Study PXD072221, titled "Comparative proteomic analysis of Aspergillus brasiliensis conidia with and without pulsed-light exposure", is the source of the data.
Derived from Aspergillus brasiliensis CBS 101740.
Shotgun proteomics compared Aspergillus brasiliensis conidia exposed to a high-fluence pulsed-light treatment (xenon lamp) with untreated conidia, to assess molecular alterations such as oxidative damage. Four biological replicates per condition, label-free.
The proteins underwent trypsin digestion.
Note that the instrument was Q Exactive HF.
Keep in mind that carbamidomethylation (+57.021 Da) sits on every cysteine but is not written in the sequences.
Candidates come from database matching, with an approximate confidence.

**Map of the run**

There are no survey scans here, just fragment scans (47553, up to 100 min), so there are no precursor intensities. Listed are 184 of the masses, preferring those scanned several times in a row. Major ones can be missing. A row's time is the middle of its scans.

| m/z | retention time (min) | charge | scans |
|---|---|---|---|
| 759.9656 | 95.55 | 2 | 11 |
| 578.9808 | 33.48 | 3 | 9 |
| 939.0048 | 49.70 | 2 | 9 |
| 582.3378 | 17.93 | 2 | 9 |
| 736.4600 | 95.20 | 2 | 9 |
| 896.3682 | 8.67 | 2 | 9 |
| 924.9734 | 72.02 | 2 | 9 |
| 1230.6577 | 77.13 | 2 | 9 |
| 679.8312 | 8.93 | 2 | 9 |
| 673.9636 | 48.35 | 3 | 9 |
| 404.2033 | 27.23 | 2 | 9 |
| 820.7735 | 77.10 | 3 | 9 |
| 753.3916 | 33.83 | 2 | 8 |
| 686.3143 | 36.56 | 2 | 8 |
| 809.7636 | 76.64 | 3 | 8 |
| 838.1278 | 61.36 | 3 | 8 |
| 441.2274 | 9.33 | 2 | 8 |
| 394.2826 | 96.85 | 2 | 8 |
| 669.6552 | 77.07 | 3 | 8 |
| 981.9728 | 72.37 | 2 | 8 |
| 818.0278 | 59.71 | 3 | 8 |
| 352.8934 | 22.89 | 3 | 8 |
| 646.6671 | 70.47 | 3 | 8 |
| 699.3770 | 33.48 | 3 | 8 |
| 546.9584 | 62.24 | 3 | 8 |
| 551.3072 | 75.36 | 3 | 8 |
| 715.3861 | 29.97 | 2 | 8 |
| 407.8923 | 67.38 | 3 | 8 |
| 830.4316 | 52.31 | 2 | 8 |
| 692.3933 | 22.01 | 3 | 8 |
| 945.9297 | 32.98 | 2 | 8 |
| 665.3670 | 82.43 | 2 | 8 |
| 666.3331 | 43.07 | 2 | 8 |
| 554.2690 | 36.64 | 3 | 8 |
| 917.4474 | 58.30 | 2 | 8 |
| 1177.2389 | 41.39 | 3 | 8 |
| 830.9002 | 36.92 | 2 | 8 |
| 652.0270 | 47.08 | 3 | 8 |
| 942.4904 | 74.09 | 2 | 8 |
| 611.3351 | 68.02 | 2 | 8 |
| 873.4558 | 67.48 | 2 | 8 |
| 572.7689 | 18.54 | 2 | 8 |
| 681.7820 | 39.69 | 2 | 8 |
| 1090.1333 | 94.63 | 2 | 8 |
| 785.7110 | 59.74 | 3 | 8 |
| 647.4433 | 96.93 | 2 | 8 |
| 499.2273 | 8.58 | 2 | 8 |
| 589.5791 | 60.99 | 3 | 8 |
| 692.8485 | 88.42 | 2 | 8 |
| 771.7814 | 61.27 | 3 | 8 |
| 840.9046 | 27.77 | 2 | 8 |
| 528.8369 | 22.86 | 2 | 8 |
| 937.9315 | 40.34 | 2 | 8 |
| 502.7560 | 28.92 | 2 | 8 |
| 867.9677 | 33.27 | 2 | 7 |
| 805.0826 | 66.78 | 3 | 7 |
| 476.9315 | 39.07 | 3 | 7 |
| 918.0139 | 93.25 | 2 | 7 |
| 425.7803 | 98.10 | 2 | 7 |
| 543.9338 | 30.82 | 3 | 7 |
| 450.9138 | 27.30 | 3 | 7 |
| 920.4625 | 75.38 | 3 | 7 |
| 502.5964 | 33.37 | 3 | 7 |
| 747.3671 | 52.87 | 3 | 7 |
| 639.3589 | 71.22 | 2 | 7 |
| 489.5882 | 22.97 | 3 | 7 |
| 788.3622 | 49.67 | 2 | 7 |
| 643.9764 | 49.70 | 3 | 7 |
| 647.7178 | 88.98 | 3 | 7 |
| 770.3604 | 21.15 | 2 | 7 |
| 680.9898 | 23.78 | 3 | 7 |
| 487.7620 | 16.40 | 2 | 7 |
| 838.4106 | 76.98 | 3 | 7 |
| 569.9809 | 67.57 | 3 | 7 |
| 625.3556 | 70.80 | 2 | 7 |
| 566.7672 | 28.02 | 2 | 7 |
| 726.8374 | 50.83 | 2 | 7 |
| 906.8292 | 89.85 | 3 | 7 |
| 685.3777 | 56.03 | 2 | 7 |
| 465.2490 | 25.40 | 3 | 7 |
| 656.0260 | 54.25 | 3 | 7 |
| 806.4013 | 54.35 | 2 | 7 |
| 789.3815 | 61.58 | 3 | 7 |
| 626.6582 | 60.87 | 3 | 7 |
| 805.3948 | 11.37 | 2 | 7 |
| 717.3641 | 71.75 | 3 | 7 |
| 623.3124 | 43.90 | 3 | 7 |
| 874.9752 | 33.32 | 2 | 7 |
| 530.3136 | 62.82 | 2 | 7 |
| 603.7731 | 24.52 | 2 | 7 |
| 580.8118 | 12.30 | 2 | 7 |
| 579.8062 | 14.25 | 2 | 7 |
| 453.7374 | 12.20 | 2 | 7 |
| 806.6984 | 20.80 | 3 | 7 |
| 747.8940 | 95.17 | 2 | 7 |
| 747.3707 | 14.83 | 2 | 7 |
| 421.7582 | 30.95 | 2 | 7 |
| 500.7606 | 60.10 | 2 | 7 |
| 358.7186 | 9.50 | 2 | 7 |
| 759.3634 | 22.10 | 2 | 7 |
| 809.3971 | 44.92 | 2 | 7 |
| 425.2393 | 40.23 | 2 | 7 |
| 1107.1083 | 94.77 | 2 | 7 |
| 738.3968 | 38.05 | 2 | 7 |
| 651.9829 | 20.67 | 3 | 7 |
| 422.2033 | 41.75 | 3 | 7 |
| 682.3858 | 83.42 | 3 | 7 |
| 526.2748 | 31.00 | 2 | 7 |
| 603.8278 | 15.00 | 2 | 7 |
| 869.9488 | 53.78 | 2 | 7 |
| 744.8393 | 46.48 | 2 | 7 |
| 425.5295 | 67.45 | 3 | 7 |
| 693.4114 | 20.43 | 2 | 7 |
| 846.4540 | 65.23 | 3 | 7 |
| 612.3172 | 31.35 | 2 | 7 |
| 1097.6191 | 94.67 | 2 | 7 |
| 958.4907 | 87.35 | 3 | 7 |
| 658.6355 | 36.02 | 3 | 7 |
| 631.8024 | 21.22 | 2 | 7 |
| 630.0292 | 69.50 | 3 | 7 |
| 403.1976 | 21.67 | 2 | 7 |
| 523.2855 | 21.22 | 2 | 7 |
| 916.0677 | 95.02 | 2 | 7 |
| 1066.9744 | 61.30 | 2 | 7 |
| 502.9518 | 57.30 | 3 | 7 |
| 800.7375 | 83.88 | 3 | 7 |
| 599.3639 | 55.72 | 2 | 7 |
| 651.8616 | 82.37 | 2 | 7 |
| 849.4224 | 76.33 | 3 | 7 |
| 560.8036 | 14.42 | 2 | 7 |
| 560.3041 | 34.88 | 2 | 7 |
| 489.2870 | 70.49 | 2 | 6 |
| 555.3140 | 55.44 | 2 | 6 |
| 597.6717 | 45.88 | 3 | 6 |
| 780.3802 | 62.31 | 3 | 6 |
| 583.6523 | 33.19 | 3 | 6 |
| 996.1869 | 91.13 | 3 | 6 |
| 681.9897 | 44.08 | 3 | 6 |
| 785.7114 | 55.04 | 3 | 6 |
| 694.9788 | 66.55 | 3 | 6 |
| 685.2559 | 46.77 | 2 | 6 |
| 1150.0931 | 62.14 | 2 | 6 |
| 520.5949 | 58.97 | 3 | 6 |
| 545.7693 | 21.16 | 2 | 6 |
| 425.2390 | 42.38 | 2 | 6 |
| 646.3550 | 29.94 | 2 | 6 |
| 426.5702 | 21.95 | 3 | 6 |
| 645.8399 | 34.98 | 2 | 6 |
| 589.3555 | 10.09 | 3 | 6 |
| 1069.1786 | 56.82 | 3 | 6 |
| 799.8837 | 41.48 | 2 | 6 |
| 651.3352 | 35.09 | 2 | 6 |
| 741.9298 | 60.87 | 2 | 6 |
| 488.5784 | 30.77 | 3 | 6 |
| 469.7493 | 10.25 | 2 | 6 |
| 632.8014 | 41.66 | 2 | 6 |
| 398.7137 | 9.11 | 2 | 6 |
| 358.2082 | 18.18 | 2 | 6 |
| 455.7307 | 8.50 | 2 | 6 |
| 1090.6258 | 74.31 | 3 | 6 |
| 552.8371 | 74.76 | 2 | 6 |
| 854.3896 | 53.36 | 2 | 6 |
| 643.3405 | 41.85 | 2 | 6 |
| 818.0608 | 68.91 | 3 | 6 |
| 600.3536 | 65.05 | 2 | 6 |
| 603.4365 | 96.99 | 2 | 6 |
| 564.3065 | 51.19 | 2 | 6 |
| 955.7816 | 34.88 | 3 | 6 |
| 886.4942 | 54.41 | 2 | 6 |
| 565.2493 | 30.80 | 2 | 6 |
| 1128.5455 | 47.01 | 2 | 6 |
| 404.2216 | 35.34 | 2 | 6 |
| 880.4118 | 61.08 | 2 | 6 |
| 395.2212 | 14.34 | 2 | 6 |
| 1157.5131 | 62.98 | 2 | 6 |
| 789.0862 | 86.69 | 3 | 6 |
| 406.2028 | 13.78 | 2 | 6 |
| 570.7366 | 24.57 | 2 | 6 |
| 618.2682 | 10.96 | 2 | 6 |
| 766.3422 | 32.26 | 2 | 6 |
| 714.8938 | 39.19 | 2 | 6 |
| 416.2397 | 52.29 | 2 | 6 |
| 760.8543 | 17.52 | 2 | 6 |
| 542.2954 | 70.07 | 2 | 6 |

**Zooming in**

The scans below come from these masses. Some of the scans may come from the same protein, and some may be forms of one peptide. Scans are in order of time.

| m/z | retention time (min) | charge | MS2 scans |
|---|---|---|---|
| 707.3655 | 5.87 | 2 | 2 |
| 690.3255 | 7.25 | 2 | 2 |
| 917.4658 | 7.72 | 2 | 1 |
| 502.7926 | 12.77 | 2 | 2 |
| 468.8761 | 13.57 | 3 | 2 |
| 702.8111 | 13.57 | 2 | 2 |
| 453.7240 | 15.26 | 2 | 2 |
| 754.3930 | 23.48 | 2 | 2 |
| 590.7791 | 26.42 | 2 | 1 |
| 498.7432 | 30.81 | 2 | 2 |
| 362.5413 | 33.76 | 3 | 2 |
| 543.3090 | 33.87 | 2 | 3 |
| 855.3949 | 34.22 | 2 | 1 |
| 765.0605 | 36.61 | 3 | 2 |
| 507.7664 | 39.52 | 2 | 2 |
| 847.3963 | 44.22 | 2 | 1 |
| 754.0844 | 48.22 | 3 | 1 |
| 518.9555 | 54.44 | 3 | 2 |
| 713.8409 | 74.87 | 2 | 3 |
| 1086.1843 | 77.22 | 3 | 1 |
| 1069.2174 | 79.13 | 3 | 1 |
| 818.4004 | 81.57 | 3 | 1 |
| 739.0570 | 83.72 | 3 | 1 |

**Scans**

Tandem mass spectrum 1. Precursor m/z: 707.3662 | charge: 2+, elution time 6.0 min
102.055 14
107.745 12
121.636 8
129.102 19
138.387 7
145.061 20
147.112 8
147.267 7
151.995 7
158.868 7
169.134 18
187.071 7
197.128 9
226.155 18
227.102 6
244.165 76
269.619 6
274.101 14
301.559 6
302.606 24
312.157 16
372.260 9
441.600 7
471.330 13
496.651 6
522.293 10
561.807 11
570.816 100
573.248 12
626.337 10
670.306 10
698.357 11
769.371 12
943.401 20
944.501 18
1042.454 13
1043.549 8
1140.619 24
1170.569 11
Peak assignments:
147.112	y1 +K
244.165	y2 +P
372.260	y3 +K
471.330	y4 +V
944.501	y8
522.293	y9 2+ +V
1140.619	y10 +P
570.816	y10 2+
145.061	b2 +SG
274.101	b3 +E
943.401	b9
1042.454	b10 +V
1170.569	b11 +K
129.102	y1-H2O
226.155	y2-H2O
561.807	y10-H2O 2+
626.337	y11-H2O 2+
698.357	parent-H2O 2+
169.134	int(PV-CO)
187.071	int(GE)
197.128	int(PV)
227.102	int(EP)
312.157	int(PVD)
670.306	int(PVDDKD)
102.055	imm. E
Sequence: SGEPVDDKDVKPK
ID confidence: 99%
Source protein: Fatty acid synthase subunit alpha (ASPBRDRAFT_205359, A0A1L9UUG5)

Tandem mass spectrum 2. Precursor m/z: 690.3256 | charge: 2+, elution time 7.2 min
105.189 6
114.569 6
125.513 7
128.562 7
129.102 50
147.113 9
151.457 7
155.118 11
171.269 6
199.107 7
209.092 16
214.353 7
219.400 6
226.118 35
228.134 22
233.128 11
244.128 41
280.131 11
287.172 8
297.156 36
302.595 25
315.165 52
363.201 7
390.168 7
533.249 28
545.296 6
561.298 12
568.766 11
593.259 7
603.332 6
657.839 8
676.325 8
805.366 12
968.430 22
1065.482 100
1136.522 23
Peak assignments:
147.113	y1 +K
561.298	y5
676.325	y6 +D
805.366	y7 +E
968.430	y8 +Y
1065.482	y9 +P
533.249	y9 2+
1136.522	y10 +A
568.766	y10 2+
244.128	b2 +DK
315.165	b3 +A
129.102	y1-H2O
226.118	b2-H2O
297.156	b3-H2O
287.172	a3
390.168	int(PYE)
Sequence: DKAPYEDAQQSK
ID confidence: 99%
Source protein: Fatty acid synthase subunit alpha (ASPBRDRAFT_205359, A0A1L9UUG5)

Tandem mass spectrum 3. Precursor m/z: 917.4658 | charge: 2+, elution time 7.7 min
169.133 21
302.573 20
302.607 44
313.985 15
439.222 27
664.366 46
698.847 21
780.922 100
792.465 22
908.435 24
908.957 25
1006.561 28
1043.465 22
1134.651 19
Against scan 1, the neutral mass is about 420.20 Da heavier. Shifted by that mass, divided by the ion's charge: scan 1's y2 to 664.366 (y5 here), y3 to 792.465 (y6 here), y10 2+ to 780.922 (y13 2+ here).
Peak assignments:
439.222	y3 +YEK
664.366	y5 +PK
792.465	y6 +K
1006.561	y8 +DV
1134.651	y9 +K
780.922	y13 2+
908.957	parent-NH3 2+
Sequence: SGEPVDDKDVKPKYEK
ID confidence: 90%
Source protein: Fatty acid synthase subunit alpha (ASPBRDRAFT_205359, A0A1L9UUG5)

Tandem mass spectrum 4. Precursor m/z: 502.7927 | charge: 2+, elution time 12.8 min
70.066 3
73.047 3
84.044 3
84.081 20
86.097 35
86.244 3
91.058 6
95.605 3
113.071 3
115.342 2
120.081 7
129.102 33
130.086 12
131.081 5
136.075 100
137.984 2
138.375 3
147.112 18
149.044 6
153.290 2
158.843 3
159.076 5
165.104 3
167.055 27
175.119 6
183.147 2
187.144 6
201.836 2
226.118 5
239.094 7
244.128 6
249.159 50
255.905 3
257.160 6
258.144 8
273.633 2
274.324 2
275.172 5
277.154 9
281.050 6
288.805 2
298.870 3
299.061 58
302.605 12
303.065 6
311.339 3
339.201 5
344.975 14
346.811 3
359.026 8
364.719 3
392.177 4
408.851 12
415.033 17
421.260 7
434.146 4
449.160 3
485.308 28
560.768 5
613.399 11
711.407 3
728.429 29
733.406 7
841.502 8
Peak assignments:
147.112	y1 +K
275.172	y2 +Q
485.308	y4 +PL
613.399	y5 +K
728.429	y6 +D
364.719	y6 2+
841.502	y7 +L
421.260	y7 2+
277.154	b2 +YL
392.177	b3 +D
129.102	y1-H2O
130.086	y1-NH3
257.160	y2-H2O
258.144	y2-NH3
711.407	y6-NH3
249.159	a2
244.128	int(DK)
339.201	int(PLQ)
70.066	imm. P
84.044	imm. Q-NH3
84.081	imm. K-NH3
86.097	imm. L/I
136.075	imm. Y
Sequence: YLDKPLQK
ID confidence: 99%
Source protein: Fatty acid synthase subunit alpha (ASPBRDRAFT_205359, A0A1L9UUG5)

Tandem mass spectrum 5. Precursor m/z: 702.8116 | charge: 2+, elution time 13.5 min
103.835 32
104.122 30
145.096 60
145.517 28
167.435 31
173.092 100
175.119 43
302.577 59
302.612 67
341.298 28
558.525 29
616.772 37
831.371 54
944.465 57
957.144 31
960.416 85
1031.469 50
Peak assignments:
175.119	y1 +R
831.371	y7
960.416	y8 +E
1031.469	y9 +A
616.772	y11 2+ +SN
173.092	b2 +AT
145.096	a2
Sequence: ATSNAEDEFAHGR
ID confidence: 90%
Source protein: Fatty acid synthase subunit alpha (ASPBRDRAFT_205359, A0A1L9UUG5)

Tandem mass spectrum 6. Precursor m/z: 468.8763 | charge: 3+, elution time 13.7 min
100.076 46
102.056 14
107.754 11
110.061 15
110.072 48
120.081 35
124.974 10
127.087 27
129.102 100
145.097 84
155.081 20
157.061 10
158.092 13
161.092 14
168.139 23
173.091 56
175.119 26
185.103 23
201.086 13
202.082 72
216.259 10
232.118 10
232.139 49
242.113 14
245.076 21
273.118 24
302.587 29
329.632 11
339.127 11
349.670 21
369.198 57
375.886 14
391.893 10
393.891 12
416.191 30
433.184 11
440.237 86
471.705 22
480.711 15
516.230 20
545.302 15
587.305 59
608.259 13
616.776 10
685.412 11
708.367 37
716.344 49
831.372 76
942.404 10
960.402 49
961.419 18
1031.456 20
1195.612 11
The same neutral mass as scan 5, in a different charge state and at about the same time. Shared peaks include that scan's b2, y1, y7, y8, y9 and y11 2+.
Peak assignments:
175.119	y1 +R
232.139	y2 +G
369.198	y3 +H
185.103	y3 2+
440.237	y4 +A
587.305	y5 +F
716.344	y6 +E
831.372	y7 +D
416.191	y7 2+
960.402	y8 +E
480.711	y8 2+
1031.456	y9 +A
516.230	y9 2+
616.776	y11 2+ +SN
173.091	b2 +AT
158.092	y1-NH3
349.670	y6-H2O 2+
942.404	y8-H2O
471.705	y8-H2O 2+
608.259	y11-NH3 2+
155.081	b2-H2O
242.113	b3-H2O
145.097	a2
201.086	int(AE)
202.082	int(SN)
245.076	int(ED)
273.118	int(SNA)
102.056	imm. E
110.072	imm. H
120.081	imm. F
Sequence: ATSNAEDEFAHGR
ID confidence: 99%
Source protein: Fatty acid synthase subunit alpha (ASPBRDRAFT_205359, A0A1L9UUG5)

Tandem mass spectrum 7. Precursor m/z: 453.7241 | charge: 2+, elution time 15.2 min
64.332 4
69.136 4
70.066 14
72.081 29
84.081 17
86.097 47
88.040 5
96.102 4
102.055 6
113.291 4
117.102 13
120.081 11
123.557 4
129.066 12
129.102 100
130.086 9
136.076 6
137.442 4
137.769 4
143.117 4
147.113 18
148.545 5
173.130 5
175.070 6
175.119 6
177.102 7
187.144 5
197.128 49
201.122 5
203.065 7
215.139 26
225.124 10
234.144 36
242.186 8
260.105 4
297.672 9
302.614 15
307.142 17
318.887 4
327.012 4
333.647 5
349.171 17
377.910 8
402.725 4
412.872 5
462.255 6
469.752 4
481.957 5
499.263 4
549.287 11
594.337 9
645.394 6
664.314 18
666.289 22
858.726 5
Peak assignments:
147.113	y1 +K
234.144	y2 +S
349.171	y3 +D
462.255	y4 +I
549.287	y5 +S
664.314	y6 +D
129.102	y1-H2O
130.086	y1-NH3
225.124	b2-H2O
102.055	a1
215.139	a2
84.081	imm. K-NH3
86.097	imm. L/I
88.040	imm. D
Sequence: EIDSIDSK
ID confidence: 99%
Source protein: Fatty acid synthase subunit alpha (ASPBRDRAFT_205359, A0A1L9UUG5)

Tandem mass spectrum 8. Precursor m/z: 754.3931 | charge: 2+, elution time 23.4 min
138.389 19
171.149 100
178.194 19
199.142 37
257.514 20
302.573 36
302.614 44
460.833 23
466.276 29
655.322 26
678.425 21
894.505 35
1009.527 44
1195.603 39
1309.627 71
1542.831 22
Peak assignments:
466.276	y3 +YKR
678.425	y5 +VL
894.505	y7 +SE
1009.527	y8 +D
1195.603	y10 +GE
1309.627	y11 +N
655.322	y11 2+
199.142	b2 +VV
171.149	a2
Sequence: VVNGEDSEVLYKR
ID confidence: 99%
Source protein: Fatty acid synthase subunit alpha (ASPBRDRAFT_205359, A0A1L9UUG5)

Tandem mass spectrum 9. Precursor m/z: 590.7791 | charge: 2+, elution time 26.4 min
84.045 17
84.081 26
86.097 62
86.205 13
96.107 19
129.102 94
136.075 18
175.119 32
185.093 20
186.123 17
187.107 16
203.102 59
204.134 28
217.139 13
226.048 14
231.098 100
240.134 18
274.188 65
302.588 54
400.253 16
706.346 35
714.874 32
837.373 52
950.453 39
Peak assignments:
175.119	y1 +R
274.188	y2 +V
706.346	y6
837.373	y7 +M
950.453	y8 +I
231.098	b2 +TE
203.102	a2
84.045	imm. E-H2O
86.097	imm. L/I
Sequence: TEIMETSDVR
ID confidence: 99%
Source protein: Fatty acid synthase subunit alpha (ASPBRDRAFT_205359, A0A1L9UUG5)

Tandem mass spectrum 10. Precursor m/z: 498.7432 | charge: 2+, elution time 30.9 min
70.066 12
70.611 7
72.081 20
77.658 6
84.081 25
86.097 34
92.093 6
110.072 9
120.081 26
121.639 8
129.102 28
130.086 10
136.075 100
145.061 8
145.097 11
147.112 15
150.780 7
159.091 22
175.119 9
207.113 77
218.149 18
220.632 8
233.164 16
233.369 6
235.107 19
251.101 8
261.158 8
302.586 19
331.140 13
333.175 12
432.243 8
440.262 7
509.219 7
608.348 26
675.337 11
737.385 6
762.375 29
Peak assignments:
147.112	y1 +K
218.149	y2 +A
333.175	y3 +D
432.243	y4 +V
675.337	y6 +GW
762.375	y7 +S
235.107	b2 +AY
129.102	y1-H2O
130.086	y1-NH3
207.113	a2
145.061	int(SG)
251.101	int(YS)
331.140	int(SGW)
72.081	imm. V
84.081	imm. K-NH3
136.075	imm. Y
159.091	imm. W
Sequence: AYSGWVDAK
ID confidence: 99%
Source protein: Fatty acid synthase subunit alpha (ASPBRDRAFT_205359, A0A1L9UUG5)

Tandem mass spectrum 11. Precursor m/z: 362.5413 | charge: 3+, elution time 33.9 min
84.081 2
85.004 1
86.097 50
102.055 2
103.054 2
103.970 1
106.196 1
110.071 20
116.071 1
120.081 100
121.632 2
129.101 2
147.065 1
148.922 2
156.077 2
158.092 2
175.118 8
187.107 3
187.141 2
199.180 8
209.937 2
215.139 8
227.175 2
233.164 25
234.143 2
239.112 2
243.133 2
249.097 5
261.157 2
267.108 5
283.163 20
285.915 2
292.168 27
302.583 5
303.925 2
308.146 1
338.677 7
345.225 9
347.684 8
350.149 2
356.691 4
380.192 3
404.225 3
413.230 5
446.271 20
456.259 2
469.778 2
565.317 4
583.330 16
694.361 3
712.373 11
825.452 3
Peak assignments:
175.118	y1 +R
345.225	y3 +GI
446.271	y4 +T
583.330	y5 +H
292.168	y5 2+
712.373	y6 +E
356.691	y6 2+
825.452	y7 +L
413.230	y7 2+
469.778	y8 2+ +I
261.157	b2 +FI
456.259	b8 2+
158.092	y1-NH3
565.317	y5-H2O
283.163	y5-H2O 2+
694.361	y6-H2O
347.684	y6-H2O 2+
404.225	y7-H2O 2+
233.164	a2
199.180	int(IL-CO)
215.139	int(LE-CO)
227.175	int(IL)
239.112	int(HT)
243.133	int(LE)
249.097	int(EH-H2O)
267.108	int(EH)
380.192	int(LEH)
86.097	imm. L/I
102.055	imm. E
110.071	imm. H
120.081	imm. F
Sequence: FILEHTGIR
ID confidence: 99%
Source protein: Fatty acid synthase subunit alpha (ASPBRDRAFT_205359, A0A1L9UUG5)

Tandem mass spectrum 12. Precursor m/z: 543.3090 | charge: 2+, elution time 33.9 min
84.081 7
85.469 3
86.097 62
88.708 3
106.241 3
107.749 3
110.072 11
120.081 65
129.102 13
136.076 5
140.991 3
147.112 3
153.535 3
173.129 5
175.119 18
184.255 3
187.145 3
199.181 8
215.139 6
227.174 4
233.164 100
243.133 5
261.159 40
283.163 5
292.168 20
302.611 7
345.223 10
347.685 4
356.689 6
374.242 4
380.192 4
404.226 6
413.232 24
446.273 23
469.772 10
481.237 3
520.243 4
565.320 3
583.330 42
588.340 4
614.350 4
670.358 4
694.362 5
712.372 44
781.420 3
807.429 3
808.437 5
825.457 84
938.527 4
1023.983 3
The same neutral mass as scan 11, in a different charge state and at about the same time. Shared peaks include scan 11's y4, y5, y5 2+, y6, y6 2+, y7, y7 2+ and y8 2+.
Peak assignments:
175.119	y1 +R
345.223	y3 +GI
446.273	y4 +T
583.330	y5 +H
292.168	y5 2+
712.372	y6 +E
356.689	y6 2+
825.457	y7 +L
413.232	y7 2+
469.772	y8 2+ +I
261.159	b2 +FI
374.242	b3 +L
565.320	y5-H2O
283.163	y5-H2O 2+
694.362	y6-H2O
347.685	y6-H2O 2+
404.226	y7-H2O 2+
233.164	a2
199.181	int(IL-CO)
215.139	int(LE-CO)
227.174	int(IL)
243.133	int(LE)
380.192	int(LEH)
481.237	int(LEHT)
86.097	imm. L/I
110.072	imm. H
120.081	imm. F
Sequence: FILEHTGIR
ID confidence: 99%
Source protein: Fatty acid synthase subunit alpha (ASPBRDRAFT_205359, A0A1L9UUG5)

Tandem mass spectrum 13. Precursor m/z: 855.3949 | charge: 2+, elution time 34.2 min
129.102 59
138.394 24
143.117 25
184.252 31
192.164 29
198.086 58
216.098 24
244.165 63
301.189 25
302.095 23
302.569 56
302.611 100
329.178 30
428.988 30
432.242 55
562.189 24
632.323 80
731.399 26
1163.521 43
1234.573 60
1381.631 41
Peak assignments:
432.242	y4
632.323	y6 +AE
731.399	y7 +V
1234.573	y12
1381.631	y13 +M[+15.9949]
216.098	b3 +GTG
329.178	b4 +L
129.102	y1-H2O
198.086	b3-H2O
301.189	a4
Sequence: GTGLM[+15.9949]SGNNMVAEGVEK
ID confidence: 65%
Competing matches: GTGLMSGNNM[+15.9949]VAEGVEK (25%)
Source protein: Fatty acid synthase subunit alpha (ASPBRDRAFT_205359, A0A1L9UUG5)

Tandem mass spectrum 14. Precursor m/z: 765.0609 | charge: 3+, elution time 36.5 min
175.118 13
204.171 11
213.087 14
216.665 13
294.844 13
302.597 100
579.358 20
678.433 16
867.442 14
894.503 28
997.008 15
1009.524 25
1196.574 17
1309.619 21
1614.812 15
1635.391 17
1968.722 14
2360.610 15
Relative to scan 8, this peptide measures about 785.39 Da heavier. Recurring here: that scan's y5, y7, y8 and y11.
Peak assignments:
175.118	y1 +R
579.358	y4 +LYK
678.433	y5 +V
894.503	y7 +SE
1009.524	y8 +D
1309.619	y11 +NGE
213.087	b2-H2O
867.442	b8-H2O
Sequence: ETAIENKVVNGEDSEVLYKR
ID confidence: 90%
Source protein: Fatty acid synthase subunit alpha (ASPBRDRAFT_205359, A0A1L9UUG5)

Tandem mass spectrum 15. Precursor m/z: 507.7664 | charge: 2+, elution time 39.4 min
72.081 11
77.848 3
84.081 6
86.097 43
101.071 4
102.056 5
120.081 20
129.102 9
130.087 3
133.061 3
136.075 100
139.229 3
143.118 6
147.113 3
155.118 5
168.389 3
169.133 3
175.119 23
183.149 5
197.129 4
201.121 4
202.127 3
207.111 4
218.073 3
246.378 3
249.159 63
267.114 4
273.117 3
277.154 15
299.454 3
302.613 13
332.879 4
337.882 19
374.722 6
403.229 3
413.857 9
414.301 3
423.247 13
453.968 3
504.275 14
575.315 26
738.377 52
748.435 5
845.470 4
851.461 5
Peak assignments:
175.119	y1 +R
403.229	y3 +LD
504.275	y4 +T
575.315	y5 +A
738.377	y6 +Y
851.461	y7 +L
277.154	b2 +YL
273.117	y2-NH3
249.159	a2
86.097	imm. L/I
136.075	imm. Y
Sequence: YLYATLDR
ID confidence: 99%
Source protein: Fatty acid synthase subunit alpha (ASPBRDRAFT_205359, A0A1L9UUG5)

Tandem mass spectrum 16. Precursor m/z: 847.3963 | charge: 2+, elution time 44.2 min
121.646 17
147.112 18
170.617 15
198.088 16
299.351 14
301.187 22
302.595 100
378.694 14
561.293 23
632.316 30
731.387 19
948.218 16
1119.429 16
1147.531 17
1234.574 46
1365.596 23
Peak assignments:
147.112	y1 +K
561.293	y5
632.316	y6 +A
731.387	y7 +V
1147.531	y11
1234.574	y12 +S
1365.596	y13 +M
198.088	b3-H2O
Sequence: GTGLMSGNNMVAEGVEK
ID confidence: 90%
Source protein: Fatty acid synthase subunit alpha (ASPBRDRAFT_205359, A0A1L9UUG5)

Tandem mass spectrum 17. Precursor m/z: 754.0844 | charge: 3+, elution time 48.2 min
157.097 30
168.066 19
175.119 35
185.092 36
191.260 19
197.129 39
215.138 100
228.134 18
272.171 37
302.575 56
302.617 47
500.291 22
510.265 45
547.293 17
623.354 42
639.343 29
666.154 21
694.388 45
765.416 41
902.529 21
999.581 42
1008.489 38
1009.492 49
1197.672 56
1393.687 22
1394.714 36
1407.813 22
Peak assignments:
902.529	y8
999.581	y9 +P
500.291	y9 2+
1197.672	y11 +PT
1407.813	y13 +PL
185.092	b2 +SP
157.097	a2
Sequence: SPNTLTTHPLPTPSTNQVLIK at M+1
ID confidence: 90%
Source protein: Enoyl reductase (ER) domain-containing protein (ASPBRDRAFT_114664, A0A1L9V1Z8)

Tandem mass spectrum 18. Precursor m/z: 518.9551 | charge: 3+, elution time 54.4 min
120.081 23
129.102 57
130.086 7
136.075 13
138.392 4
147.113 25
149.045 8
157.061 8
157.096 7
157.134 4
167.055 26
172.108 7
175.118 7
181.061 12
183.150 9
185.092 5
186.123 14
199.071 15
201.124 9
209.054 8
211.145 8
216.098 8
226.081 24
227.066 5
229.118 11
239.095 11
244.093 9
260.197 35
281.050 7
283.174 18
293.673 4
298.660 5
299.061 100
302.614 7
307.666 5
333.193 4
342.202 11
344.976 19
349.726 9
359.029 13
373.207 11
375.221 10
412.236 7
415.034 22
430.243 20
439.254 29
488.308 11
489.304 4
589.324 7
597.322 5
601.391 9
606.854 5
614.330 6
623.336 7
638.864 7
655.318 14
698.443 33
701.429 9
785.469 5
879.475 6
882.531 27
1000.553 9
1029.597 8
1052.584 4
Peak assignments:
147.113	y1 +K
260.197	y2 +I
375.221	y3 +D
488.308	y4 +L
601.391	y5 +L
698.443	y6 +P
349.726	y6 2+
785.469	y7 +S
882.531	y8 +P
1029.597	y9 +F
244.093	b2 +EN
129.102	y1-H2O
130.086	y1-NH3
226.081	b2-H2O
227.066	b2-NH3
655.318	b6-H2O
216.098	a2
283.174	int(PGK)
333.193	int(GKF)
342.202	int(LLD)
430.243	int(PGKF)
439.254	int(PLLD)
614.330	int(PGKFPS)
623.336	int(PSPLLD)
120.081	imm. F
Sequence: ENPGKFPSPLLDIK
ID confidence: 99%
Source protein: Fatty acid synthase subunit alpha (ASPBRDRAFT_205359, A0A1L9UUG5)

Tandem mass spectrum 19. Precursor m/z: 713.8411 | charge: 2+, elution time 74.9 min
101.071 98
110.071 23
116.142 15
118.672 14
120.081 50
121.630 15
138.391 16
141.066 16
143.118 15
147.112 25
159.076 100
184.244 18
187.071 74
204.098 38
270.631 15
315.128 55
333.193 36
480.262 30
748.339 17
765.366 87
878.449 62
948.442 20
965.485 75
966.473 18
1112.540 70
Peak assignments:
147.112	y1 +K
333.193	y2 +W
480.262	y3 +F
765.366	y6 +GNN
878.449	y7 +L
965.485	y8 +S
1112.540	y9 +F
187.071	b2 +DA
315.128	b3 +Q
748.339	y6-NH3
948.442	y8-NH3
159.076	a2
101.071	imm. Q
120.081	imm. F
Sequence: DAQFSLGNNFWK
ID confidence: 99%
Source protein: Fatty acid synthase subunit alpha (ASPBRDRAFT_205359, A0A1L9UUG5)

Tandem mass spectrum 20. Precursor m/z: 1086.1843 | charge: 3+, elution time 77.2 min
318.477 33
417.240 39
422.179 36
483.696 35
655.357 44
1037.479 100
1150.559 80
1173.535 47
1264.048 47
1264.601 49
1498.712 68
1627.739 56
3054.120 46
Peak assignments:
417.240	y3 +IER
1037.479	y8
1150.559	y9 +I
1264.601	y10 +N
1498.712	y12 +SF
1627.739	y13 +E
1173.535	b12
Sequence: ANASEDSKVGVDVENIESFNIENETFIER at M+1
ID confidence: 90%
Source protein: Fatty acid synthase subunit alpha (ASPBRDRAFT_205359, A0A1L9UUG5)

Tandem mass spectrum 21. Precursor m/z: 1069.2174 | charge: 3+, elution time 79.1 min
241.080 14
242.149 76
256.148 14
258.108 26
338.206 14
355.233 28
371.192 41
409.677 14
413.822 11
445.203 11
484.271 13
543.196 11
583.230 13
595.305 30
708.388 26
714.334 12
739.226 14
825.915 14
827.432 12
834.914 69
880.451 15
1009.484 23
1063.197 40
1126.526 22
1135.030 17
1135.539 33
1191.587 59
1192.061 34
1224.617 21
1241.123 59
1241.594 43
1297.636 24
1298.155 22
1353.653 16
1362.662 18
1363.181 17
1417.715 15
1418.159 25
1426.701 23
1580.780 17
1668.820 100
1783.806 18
Peak assignments:
880.451	y7
1009.484	y8 +E
1224.617	y10 +SK
1668.820	y14
834.914	y14 2+
1135.030	y19 2+
1191.587	y20 2+ +I
1297.636	y22 2+ +IV
242.149	b2 +QL
355.233	b3 +L
825.915	y14-H2O 2+
1126.526	y19-NH3 2+
1353.653	y23-NH3 2+
338.206	b3-NH3
595.305	b5-NH3
708.388	b6-NH3
1063.197	parent-H2O 3+
258.108	int(QE)
371.192	int(LQE)
1135.539	y19 2+ isotope
Sequence: QLLQEIVIQEDLDPFEASKETAEEFKR
ID confidence: 90%
Source protein: Fatty acid synthase subunit alpha (ASPBRDRAFT_205359, A0A1L9UUG5)

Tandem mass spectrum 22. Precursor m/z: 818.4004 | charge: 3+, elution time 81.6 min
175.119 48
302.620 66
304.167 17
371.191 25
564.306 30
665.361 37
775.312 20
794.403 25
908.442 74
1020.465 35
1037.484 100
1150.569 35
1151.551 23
Peak assignments:
175.119	y1 +R
564.306	y4 +FIE
665.361	y5 +T
794.403	y6 +E
908.442	y7 +N
1037.484	y8 +E
1150.569	y9 +I
371.191	b4
1020.465	y8-NH3
Sequence: VGVDVENIESFNIENETFIER
ID confidence: 90%
Source protein: Fatty acid synthase subunit alpha (ASPBRDRAFT_205359, A0A1L9UUG5)

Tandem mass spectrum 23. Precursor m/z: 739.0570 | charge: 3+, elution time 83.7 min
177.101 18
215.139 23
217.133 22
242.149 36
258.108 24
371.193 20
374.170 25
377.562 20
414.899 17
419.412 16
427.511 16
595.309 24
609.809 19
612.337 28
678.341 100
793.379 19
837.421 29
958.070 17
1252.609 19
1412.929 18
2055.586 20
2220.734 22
Peak assignments:
678.341	y6
793.379	y7 +D
242.149	b2 +QL
612.337	b5 +LQE
595.309	b5-NH3
371.193	int(LQE)
374.170	int(PFE)
Sequence: QLLQEIVIQEDLDPFEASK
ID confidence: 60%
Source protein: Fatty acid synthase subunit alpha (ASPBRDRAFT_205359, A0A1L9UUG5), if the peptide is right

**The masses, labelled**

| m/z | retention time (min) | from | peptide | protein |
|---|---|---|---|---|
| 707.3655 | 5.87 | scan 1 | SGEPVDDKDVKPK | Fatty acid synthase subunit alpha (A0A1L9UUG5) |
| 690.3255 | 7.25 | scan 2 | DKAPYEDAQQSK | Fatty acid synthase subunit alpha (A0A1L9UUG5) |
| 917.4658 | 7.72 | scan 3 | SGEPVDDKDVKPKYEK | Fatty acid synthase subunit alpha (A0A1L9UUG5) |
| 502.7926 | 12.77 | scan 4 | YLDKPLQK | Fatty acid synthase subunit alpha (A0A1L9UUG5) |
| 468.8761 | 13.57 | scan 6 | ATSNAEDEFAHGR | Fatty acid synthase subunit alpha (A0A1L9UUG5) |
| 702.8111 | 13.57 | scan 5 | ATSNAEDEFAHGR | Fatty acid synthase subunit alpha (A0A1L9UUG5) |
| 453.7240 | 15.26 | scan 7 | EIDSIDSK | Fatty acid synthase subunit alpha (A0A1L9UUG5) |
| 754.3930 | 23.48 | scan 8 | VVNGEDSEVLYKR | Fatty acid synthase subunit alpha (A0A1L9UUG5) |
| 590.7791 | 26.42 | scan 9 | TEIMETSDVR | Fatty acid synthase subunit alpha (A0A1L9UUG5) |
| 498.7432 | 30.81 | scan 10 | AYSGWVDAK | Fatty acid synthase subunit alpha (A0A1L9UUG5) |
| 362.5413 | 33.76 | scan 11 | FILEHTGIR | Fatty acid synthase subunit alpha (A0A1L9UUG5) |
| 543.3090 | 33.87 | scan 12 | FILEHTGIR | Fatty acid synthase subunit alpha (A0A1L9UUG5) |
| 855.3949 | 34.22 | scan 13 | GTGLM[+15.9949]SGNNMVAEGVEK (site uncertain) | Fatty acid synthase subunit alpha (A0A1L9UUG5) |
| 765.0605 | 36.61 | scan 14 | ETAIENKVVNGEDSEVLYKR | Fatty acid synthase subunit alpha (A0A1L9UUG5) |
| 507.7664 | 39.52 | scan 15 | YLYATLDR | Fatty acid synthase subunit alpha (A0A1L9UUG5) |
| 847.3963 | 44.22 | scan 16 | GTGLMSGNNMVAEGVEK | Fatty acid synthase subunit alpha (A0A1L9UUG5) |
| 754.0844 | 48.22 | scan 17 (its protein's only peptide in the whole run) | SPNTLTTHPLPTPSTNQVLIK at M+1 | Enoyl reductase (ER) domain-containing protein (A0A1L9V1Z8) (rests on one peptide) |
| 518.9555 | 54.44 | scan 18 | ENPGKFPSPLLDIK | Fatty acid synthase subunit alpha (A0A1L9UUG5) |
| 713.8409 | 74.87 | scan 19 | DAQFSLGNNFWK | Fatty acid synthase subunit alpha (A0A1L9UUG5) |
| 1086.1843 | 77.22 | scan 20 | ANASEDSKVGVDVENIESFNIENETFIER at M+1 | Fatty acid synthase subunit alpha (A0A1L9UUG5) |
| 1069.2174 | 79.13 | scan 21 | QLLQEIVIQEDLDPFEASKETAEEFKR | Fatty acid synthase subunit alpha (A0A1L9UUG5) |
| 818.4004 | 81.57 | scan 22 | VGVDVENIESFNIENETFIER | Fatty acid synthase subunit alpha (A0A1L9UUG5) |
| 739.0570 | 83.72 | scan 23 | QLLQEIVIQEDLDPFEASK (uncertain) | Fatty acid synthase subunit alpha (A0A1L9UUG5), if the peptide is right |

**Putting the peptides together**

- Scans 1, 2, 3, 4, 5, 6, 7, 8, 9, 10, 11, 12, 13, 14, 15, 16, 18, 19, 20, 21 and 22: 18 peptides of Fatty acid synthase subunit alpha (ASPBRDRAFT_205359, A0A1L9UUG5). These scans cover residues 755-762, 849-865, 920-929, 935-954, 1046-1079, 1095-1121, 1240-1247, 1323-1335, 1406-1419, 1482-1493, 1639-1646, 1681-1692 and 1737-1765 of its 1862 residues. Scan 23 may belong here too.